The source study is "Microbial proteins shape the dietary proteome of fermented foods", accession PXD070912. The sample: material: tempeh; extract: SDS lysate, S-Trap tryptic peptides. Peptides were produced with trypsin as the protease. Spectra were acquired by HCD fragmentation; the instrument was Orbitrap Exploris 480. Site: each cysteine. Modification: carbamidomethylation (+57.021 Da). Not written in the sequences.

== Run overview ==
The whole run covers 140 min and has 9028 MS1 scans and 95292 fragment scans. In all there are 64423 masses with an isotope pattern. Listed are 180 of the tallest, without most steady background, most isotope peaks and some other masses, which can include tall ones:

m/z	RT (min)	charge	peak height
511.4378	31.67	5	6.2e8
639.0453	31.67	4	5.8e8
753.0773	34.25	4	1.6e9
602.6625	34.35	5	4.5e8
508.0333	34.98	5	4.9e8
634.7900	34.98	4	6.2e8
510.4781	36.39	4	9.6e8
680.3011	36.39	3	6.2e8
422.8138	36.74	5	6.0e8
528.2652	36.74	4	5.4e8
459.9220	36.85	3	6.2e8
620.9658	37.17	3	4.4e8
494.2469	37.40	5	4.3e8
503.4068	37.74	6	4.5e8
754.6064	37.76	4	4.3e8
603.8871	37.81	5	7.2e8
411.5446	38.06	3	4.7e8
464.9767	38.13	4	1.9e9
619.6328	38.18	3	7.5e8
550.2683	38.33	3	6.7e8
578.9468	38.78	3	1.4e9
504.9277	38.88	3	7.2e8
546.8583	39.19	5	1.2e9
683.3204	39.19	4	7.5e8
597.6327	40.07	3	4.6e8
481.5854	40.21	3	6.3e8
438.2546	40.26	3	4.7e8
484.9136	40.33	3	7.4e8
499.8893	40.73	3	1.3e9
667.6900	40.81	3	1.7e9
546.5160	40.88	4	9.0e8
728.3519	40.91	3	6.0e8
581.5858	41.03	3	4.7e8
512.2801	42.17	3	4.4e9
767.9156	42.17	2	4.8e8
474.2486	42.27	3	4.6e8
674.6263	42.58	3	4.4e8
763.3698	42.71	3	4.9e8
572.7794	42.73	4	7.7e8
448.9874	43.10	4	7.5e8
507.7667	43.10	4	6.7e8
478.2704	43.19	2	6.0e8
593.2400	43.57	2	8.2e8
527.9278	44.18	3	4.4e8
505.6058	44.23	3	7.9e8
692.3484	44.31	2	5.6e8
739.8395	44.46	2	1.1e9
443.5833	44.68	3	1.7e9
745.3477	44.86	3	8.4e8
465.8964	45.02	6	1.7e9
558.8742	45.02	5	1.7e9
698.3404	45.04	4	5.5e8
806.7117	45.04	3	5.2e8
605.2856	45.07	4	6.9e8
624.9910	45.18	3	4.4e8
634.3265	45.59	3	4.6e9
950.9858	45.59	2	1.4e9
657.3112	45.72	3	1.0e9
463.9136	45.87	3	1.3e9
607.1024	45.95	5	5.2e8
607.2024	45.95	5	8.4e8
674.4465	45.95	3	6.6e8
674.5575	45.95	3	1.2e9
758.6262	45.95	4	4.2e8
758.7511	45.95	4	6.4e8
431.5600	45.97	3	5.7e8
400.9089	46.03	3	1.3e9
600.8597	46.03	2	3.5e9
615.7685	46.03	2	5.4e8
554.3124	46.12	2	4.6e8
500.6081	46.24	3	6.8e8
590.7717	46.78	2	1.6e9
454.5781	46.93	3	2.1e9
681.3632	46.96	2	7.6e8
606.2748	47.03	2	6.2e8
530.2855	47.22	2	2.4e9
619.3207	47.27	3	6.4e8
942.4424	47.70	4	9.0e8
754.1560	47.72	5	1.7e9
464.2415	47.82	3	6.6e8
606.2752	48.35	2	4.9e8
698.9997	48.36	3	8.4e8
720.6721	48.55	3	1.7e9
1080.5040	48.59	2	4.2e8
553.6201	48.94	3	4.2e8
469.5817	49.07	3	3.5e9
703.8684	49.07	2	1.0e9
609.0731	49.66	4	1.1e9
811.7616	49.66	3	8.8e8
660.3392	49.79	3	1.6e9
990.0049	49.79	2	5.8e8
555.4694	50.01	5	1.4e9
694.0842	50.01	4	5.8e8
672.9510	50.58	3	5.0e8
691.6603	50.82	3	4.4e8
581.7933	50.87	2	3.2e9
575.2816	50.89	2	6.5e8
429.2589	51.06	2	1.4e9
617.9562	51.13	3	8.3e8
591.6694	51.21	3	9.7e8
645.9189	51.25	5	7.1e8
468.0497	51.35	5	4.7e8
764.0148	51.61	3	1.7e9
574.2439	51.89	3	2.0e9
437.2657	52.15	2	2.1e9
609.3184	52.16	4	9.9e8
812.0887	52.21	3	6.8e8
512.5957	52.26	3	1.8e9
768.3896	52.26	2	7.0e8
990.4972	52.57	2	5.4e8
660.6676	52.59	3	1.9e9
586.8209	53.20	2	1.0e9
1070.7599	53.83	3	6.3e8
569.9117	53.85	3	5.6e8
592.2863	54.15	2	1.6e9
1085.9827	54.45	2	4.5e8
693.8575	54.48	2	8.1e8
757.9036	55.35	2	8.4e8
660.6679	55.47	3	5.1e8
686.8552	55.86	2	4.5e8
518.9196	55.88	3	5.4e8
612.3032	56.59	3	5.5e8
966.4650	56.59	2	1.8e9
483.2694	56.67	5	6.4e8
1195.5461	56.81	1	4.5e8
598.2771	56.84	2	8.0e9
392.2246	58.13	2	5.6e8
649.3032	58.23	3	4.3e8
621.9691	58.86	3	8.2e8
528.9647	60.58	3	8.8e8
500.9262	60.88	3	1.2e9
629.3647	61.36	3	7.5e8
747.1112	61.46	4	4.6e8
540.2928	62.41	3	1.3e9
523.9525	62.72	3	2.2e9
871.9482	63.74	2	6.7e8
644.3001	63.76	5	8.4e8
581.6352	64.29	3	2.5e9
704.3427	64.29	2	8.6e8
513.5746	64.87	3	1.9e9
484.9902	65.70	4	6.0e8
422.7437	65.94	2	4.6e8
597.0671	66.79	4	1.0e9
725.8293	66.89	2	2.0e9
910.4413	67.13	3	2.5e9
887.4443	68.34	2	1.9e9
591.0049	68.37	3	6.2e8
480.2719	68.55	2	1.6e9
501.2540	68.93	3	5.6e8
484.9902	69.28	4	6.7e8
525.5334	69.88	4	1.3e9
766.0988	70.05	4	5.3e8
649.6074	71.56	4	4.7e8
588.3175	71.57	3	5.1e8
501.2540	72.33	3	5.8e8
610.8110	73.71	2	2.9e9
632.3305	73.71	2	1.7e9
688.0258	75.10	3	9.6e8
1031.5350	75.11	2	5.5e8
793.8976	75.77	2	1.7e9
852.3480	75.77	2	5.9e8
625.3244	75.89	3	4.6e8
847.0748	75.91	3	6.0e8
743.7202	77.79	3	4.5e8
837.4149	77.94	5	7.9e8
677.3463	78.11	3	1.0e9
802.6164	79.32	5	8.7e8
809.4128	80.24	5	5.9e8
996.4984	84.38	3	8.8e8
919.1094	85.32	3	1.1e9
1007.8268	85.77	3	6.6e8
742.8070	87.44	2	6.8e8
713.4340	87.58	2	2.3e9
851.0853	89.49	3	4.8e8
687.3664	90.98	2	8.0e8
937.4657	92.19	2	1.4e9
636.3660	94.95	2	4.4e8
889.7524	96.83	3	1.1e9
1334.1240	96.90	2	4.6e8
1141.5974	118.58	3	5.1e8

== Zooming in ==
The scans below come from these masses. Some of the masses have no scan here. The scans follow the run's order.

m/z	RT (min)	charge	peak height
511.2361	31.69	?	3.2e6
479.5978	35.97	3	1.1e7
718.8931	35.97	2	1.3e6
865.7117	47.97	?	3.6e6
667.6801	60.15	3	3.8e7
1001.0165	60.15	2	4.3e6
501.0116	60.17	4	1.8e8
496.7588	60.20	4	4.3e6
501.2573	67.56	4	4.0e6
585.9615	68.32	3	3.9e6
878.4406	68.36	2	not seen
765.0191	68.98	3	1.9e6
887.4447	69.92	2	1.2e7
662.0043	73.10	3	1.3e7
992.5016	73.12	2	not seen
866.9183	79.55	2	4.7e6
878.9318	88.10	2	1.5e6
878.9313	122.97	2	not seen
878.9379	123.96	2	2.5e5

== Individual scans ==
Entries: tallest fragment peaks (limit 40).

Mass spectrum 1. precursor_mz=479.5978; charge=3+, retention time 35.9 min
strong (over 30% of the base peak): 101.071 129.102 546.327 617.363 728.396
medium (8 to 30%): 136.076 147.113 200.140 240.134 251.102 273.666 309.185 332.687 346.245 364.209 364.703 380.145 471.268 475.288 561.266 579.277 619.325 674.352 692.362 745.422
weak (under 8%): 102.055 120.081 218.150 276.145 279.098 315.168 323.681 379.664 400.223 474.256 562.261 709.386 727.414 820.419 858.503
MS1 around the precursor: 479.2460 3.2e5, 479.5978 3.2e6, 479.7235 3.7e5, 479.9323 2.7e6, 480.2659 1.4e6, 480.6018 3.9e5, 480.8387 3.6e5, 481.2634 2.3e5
Identified fragments: {"y1": 147.113, "y2": 218.150, "y3": 346.245, "y4": 475.288, "y5": 546.327, "y5^2": 273.666, "y6": 617.363, "y6^2": 309.185, "y7": 745.422, "y8": 858.503, "y11^2": 619.325, "b2": 200.140, "b3": 315.168, "b5": 579.277, "b6": 692.362, "b7": 820.419, "y1-H2O": 129.102, "y7-H2O": 727.414, "y7-NH3": 728.396, "y7-H2O^2": 364.209, "y7-NH3^2": 364.703, "b5-H2O": 561.266, "b6-H2O": 674.352, "internal DY-CO": 251.102, "internal DY": 279.098, "internal DYT": 380.145, "internal AAEK": 400.223, "immonium Q": 101.071, "immonium E": 102.055, "immonium Y": 136.076}
Sequence: AKDYTLQAAEKAK
Certainty: 99%
Next best: nothing close

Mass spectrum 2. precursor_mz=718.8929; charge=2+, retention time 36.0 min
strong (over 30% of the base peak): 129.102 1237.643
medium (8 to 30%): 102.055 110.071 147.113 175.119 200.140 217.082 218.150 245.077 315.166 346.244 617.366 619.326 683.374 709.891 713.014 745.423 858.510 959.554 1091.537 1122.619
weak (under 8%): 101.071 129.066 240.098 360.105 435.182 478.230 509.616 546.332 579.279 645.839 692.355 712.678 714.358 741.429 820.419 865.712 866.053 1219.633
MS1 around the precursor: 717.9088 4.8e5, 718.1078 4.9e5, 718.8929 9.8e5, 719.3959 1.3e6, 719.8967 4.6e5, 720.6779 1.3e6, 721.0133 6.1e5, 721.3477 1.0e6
Same neutral mass as scan 1, at another charge and at about the same time. The peaks in common include scan 1's y1, y2, y3, y5, y6, y7, y8 and y11^2.
Identified fragments: {"y1": 147.113, "y2": 218.150, "y3": 346.244, "y5": 546.332, "y6": 617.366, "y7": 745.423, "y8": 858.510, "y9": 959.554, "y10": 1122.619, "y11": 1237.643, "y11^2": 619.326, "y12^2": 683.374, "b2": 200.140, "b3": 315.166, "b4": 478.230, "b5": 579.279, "b6": 692.355, "b7": 820.419, "b10": 1091.537, "b11": 1219.633, "b12^2": 645.839, "y1-H2O": 129.102, "prec-H2O^2": 709.891, "immonium Q": 101.071, "immonium E": 102.055}
Sequence: AKDYTLQAAEKAK
Certainty: 99%
Next best: nothing close

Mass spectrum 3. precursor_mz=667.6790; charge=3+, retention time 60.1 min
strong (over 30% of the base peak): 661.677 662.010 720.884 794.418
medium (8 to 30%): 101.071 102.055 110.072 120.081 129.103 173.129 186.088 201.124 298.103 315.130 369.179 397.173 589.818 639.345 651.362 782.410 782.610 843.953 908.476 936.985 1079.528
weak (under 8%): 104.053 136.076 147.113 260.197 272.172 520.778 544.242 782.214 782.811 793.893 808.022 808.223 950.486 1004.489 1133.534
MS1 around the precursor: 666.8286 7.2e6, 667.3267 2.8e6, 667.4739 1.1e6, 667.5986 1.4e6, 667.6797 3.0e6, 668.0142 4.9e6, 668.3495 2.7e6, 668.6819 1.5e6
Identified fragments: {"y1": 147.113, "y2": 260.197, "y10^2": 589.818, "y12^2": 720.884, "y13^2": 794.418, "y14^2": 843.953, "y15^2": 908.476, "y16^2": 936.985, "b2": 186.088, "b3": 315.130, "y1-H2O": 129.103, "b3-NH3": 298.103, "b4-NH3": 397.173, "b5-NH3": 544.242, "a1": 101.071, "prec-H2O^3": 661.677, "prec-NH3^3": 662.010, "immonium E": 102.055, "immonium H": 110.072, "immonium F": 120.081, "immonium Y": 136.076}
Sequence: QGEVFYVPRDENLGHLK
Certainty: 99%
Next best: nothing close

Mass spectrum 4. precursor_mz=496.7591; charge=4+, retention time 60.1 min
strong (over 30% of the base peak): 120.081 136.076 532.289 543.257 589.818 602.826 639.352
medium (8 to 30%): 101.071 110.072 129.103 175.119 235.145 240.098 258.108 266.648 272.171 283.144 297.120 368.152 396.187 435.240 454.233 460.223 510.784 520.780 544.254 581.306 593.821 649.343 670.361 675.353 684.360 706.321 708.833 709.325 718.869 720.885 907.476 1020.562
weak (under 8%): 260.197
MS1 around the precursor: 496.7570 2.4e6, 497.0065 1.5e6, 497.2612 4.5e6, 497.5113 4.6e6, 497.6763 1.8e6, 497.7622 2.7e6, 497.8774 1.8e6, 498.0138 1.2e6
Against scan 3, the neutral mass is about 17.01 Da lighter. Recurring here: that scan's y2, y10^2 and y12^2.
Identified fragments: {"y2": 260.197, "y10^2": 589.818, "y11^2": 639.352, "y12^2": 720.885, "b12^2": 709.325, "y1-H2O": 129.103, "y8-H2O^2": 454.233, "y9-H2O^2": 532.289, "y10-NH3^2": 581.306, "immonium Q": 101.071, "immonium H": 110.072, "immonium F": 120.081, "immonium Y": 136.076}
Sequence: (-17.03)-QGEVFYVPRDENLGHLK
Certainty: 90%
Next best: nothing close

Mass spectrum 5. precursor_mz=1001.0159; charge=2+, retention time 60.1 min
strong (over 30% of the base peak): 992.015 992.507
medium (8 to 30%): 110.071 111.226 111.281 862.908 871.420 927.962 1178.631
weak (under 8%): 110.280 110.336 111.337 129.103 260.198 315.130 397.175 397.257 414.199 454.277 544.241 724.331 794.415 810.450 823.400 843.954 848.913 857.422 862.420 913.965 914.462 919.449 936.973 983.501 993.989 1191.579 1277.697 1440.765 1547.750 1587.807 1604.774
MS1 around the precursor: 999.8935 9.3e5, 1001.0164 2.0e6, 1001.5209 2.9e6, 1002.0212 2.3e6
Same neutral mass as scan 3, at another charge and at about the same time. Shared peaks include that scan's b3, y2, y13^2 and y14^2.
Identified fragments: {"y2": 260.198, "y3": 397.257, "y4": 454.277, "y7": 810.450, "y10": 1178.631, "y11": 1277.697, "y12": 1440.765, "y13^2": 794.415, "y14^2": 843.954, "b3": 315.130, "b4": 414.199, "b6": 724.331, "b7": 823.400, "b10": 1191.579, "b13": 1547.750, "b14": 1604.774, "b15^2": 871.420, "b16^2": 927.962, "y1-H2O": 129.103, "b4-NH3": 397.175, "b5-NH3": 544.241, "b15-H2O^2": 862.420, "b15-NH3^2": 862.908, "b16-NH3^2": 919.449, "prec-H2O^2": 992.015, "prec-NH3^2": 992.507, "immonium H": 110.071}
Sequence: QGEVFYVPRDENLGHLK
Certainty: 99%
Next best: nothing close

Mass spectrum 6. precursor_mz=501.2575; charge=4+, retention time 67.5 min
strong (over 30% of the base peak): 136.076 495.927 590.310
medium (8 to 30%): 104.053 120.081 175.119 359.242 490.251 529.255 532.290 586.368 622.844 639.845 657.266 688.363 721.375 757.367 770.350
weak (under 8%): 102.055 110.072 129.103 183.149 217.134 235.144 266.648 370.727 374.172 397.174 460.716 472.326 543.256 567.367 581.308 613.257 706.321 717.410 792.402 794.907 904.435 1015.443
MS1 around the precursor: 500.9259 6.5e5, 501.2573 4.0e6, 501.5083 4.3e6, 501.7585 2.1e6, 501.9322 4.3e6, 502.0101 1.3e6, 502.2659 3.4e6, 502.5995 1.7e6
Relative to scan 3, the neutral mass is about 0.99 Da heavier. Moved by the same mass, divided by the ion's charge: scan 3's y10^2 to 590.310, y12^2 to 721.375, y13^2 to 794.907.
Identified fragments: {"y5": 567.367, "y10^2": 590.310, "y11^2": 639.845, "y12^2": 721.375, "y13^2": 794.907, "y1-H2O": 129.103, "y10-H2O^2": 581.308, "b4-NH3": 397.174, "b5-H2O": 543.256, "b6-H2O": 706.321, "internal PRDEN(+0.98)": 613.257, "immonium E": 102.055, "immonium H": 110.072, "immonium F": 120.081, "immonium Y": 136.076}
Sequence: QGEVFYVPRDEN(+0.98)LGHLK
Certainty: 80%
Next best: nothing close

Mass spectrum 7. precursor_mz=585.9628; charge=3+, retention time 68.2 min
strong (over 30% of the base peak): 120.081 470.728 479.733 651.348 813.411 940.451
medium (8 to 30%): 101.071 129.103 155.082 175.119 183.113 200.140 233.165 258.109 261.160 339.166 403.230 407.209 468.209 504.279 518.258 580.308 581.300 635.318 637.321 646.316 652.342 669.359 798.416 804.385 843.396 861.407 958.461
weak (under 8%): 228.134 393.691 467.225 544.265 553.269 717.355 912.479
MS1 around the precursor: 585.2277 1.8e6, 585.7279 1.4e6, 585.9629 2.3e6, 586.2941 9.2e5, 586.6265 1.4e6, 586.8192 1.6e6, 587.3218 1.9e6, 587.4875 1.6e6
Identified fragments: none made
Sequence: no peptide assigned

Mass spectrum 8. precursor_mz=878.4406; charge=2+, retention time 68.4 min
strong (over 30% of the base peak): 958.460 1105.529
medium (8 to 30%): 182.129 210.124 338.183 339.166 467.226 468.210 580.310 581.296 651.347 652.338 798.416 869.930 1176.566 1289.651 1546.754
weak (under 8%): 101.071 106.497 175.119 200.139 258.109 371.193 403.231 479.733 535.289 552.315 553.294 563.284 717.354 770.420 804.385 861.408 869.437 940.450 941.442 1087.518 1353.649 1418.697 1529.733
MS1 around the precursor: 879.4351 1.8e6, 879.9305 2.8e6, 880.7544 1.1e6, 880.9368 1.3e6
Identified fragments: none made
Sequence: no peptide assigned

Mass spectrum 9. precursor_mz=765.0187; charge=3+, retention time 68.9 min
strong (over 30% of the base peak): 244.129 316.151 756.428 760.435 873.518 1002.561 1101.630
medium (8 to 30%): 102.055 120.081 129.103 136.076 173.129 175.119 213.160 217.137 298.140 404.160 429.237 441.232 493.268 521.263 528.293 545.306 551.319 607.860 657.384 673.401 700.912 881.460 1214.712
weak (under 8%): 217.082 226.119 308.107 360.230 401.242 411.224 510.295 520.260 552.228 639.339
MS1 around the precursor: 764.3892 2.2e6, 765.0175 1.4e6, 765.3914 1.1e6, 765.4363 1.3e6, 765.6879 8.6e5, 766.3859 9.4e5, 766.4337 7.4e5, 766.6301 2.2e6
Identified fragments: {"y1": 175.119, "y4": 528.293, "y7": 881.460, "y7^2": 441.232, "a2": 217.137, "immonium E": 102.055, "immonium F": 120.081, "immonium Y": 136.076}
Sequence: MIYPGCPSTFEEPQQPQQR
Certainty: 60%
Next best: nothing close

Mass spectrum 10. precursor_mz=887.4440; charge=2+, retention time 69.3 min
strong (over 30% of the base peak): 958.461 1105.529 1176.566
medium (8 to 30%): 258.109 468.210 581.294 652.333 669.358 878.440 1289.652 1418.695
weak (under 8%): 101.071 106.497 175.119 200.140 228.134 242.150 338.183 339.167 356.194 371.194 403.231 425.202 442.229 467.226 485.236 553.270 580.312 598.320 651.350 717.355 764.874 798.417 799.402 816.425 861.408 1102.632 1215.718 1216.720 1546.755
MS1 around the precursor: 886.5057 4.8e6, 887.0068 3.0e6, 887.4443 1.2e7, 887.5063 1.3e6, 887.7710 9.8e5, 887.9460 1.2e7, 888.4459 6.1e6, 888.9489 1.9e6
Identified fragments: {"y1": 175.119, "y3": 403.231, "y6": 717.355, "y8": 861.408, "y9": 958.461, "y10": 1105.529, "y10^2": 553.270, "y11": 1176.566, "y12": 1289.652, "y13": 1418.695, "y14": 1546.755, "b2": 228.134, "b3": 356.194, "b4": 485.236, "b5": 598.320, "b6": 669.358, "b7": 816.425, "y14-H2O^2": 764.874, "b3-H2O": 338.183, "b3-NH3": 339.167, "b4-H2O": 467.226, "b4-NH3": 468.210, "b5-H2O": 580.312, "b5-NH3": 581.294, "b6-H2O": 651.350, "b6-NH3": 652.333, "b7-H2O": 798.417, "b7-NH3": 799.402, "a1": 101.071, "a2": 200.140, "prec-H2O^2": 878.440, "internal QE": 258.109, "internal QEL": 371.194, "internal QELA": 442.229}
Sequence: QVQELAFPGSAQDVER
Certainty: 99%
Next best: nothing close

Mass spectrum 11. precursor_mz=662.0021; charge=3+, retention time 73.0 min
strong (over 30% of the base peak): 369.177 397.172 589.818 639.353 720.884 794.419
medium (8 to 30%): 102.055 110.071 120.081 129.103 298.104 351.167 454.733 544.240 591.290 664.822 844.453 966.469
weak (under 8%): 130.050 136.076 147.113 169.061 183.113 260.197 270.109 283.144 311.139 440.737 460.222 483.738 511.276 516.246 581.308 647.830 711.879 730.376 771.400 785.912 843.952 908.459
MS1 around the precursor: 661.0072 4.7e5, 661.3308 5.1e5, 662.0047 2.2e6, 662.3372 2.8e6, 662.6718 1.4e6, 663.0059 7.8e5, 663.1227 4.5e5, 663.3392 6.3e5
The same neutral mass as scan 4, in a different charge state, but 13 min later. Shared peaks include that scan's y2, y10^2, y11^2 and y12^2.
Identified fragments: {"y1": 147.113, "y2": 260.197, "y10^2": 589.818, "y11^2": 639.353, "y12^2": 720.884, "y13^2": 794.419, "y14^2": 843.952, "b2": 169.061, "b3": 298.104, "b4": 397.172, "b5": 544.240, "y1-H2O": 129.103, "y10-NH3^2": 581.308, "y12-H2O^2": 711.879, "y13-NH3^2": 785.912, "a3": 270.109, "a4": 369.177, "a5": 516.246, "internal FY-CO": 283.144, "internal FY": 311.139, "immonium E": 102.055, "immonium H": 110.071, "immonium F": 120.081, "immonium Y": 136.076, "y14^2 13C": 844.453}
Sequence: (-17.03)-QGEVFYVPRDENLGHLK
Certainty: 99%
Next best: nothing close

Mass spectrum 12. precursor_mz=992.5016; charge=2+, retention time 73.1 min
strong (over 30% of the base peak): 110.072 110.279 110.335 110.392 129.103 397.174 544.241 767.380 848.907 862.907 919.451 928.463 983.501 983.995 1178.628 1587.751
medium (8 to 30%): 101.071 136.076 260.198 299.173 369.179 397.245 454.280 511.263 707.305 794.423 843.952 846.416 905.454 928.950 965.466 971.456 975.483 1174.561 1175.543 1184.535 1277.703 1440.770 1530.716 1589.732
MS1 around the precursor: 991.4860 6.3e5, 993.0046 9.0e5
Same neutral mass as scan 11, at another charge and at about the same time. Recurring here: that scan's b4, b5, y2, y13^2 and y14^2.
Identified fragments: {"y2": 260.198, "y4": 454.280, "y10": 1178.628, "y11": 1277.703, "y12": 1440.770, "y13^2": 794.423, "y14^2": 843.952, "b4": 397.174, "b5": 544.241, "b6": 707.305, "b10": 1174.561, "b13": 1530.716, "b14": 1587.751, "b15^2": 862.907, "b16^2": 919.451, "y1-H2O": 129.103, "y16-NH3^2": 928.463, "a4": 369.179, "prec-H2O^2": 983.501, "prec-NH3^2": 983.995, "immonium Q": 101.071, "immonium H": 110.072, "immonium Y": 136.076}
Sequence: (-17.03)-QGEVFYVPRDENLGHLK
Certainty: 99%
Next best: nothing close

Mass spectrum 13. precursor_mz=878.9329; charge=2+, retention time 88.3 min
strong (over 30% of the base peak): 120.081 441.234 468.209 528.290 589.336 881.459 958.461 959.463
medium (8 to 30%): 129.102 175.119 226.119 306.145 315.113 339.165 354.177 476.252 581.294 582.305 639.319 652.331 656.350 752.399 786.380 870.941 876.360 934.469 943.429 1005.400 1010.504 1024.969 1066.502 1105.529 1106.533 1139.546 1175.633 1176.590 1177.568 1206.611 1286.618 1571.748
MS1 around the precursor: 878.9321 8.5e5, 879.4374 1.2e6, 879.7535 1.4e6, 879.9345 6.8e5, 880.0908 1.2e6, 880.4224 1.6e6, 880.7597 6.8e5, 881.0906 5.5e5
Identified fragments: {"y1": 175.119, "y9": 958.461, "y10": 1105.529, "b3": 339.165, "b4": 468.209, "b5": 581.294, "b6": 652.331, "y7-H2O": 786.380, "immonium F": 120.081}
Sequence: QVQ(-17.03)ELAFPGSAQDVER
Certainty: 20%
Next best: Q(-17.03)VQELAFPGSAQDVER (20%)
The fragments leave the site open.

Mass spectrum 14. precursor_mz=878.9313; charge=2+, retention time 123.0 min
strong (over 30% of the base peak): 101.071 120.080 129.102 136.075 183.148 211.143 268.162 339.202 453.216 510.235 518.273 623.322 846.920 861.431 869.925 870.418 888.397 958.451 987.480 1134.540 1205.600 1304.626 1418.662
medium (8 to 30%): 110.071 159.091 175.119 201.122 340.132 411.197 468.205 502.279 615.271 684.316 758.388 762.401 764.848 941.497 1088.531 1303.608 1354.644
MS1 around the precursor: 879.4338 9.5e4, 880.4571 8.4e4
Identified fragments: {"y1": 175.119, "y9": 958.451, "b4": 468.205, "b13": 1354.644, "a1": 101.071, "prec-H2O^2": 869.925, "prec-NH3^2": 870.418, "immonium F": 120.080}
Sequence: QVQ(-17.03)ELAFPGSAQDVER
Certainty: 15%
Next best: Q(-17.03)VQELAFPGSAQDVER (15%)
The fragments leave the site open.

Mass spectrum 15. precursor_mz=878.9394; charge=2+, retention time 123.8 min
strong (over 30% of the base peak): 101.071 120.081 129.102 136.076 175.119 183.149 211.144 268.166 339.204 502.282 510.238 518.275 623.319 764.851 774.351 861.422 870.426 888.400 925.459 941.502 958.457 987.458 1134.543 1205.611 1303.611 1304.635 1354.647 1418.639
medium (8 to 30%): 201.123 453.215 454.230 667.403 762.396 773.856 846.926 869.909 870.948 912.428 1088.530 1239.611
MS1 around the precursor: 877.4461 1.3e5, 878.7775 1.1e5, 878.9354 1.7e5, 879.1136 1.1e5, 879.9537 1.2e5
Identified fragments: none made
Sequence: not identified

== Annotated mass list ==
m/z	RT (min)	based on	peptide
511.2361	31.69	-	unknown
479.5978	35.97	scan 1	AKDYTLQAAEKAK
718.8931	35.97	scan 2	AKDYTLQAAEKAK
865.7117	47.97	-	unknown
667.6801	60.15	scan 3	QGEVFYVPRDENLGHLK
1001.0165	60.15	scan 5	QGEVFYVPRDENLGHLK
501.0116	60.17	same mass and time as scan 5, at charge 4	QGEVFYVPRDENLGHLK
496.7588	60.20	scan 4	(-17.03)-QGEVFYVPRDENLGHLK
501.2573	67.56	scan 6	QGEVFYVPRDEN(+0.98)LGHLK (uncertain)
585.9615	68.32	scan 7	unknown
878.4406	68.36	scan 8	unknown
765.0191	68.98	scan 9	MIYPGCPSTFEEPQQPQQR (uncertain)
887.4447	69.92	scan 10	QVQELAFPGSAQDVER
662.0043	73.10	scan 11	(-17.03)-QGEVFYVPRDENLGHLK
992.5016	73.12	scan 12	(-17.03)-QGEVFYVPRDENLGHLK
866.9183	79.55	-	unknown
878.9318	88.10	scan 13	QVQ(-17.03)ELAFPGSAQDVER (only a guess)
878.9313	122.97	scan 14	QVQ(-17.03)ELAFPGSAQDVER (only a guess)
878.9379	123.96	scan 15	unknown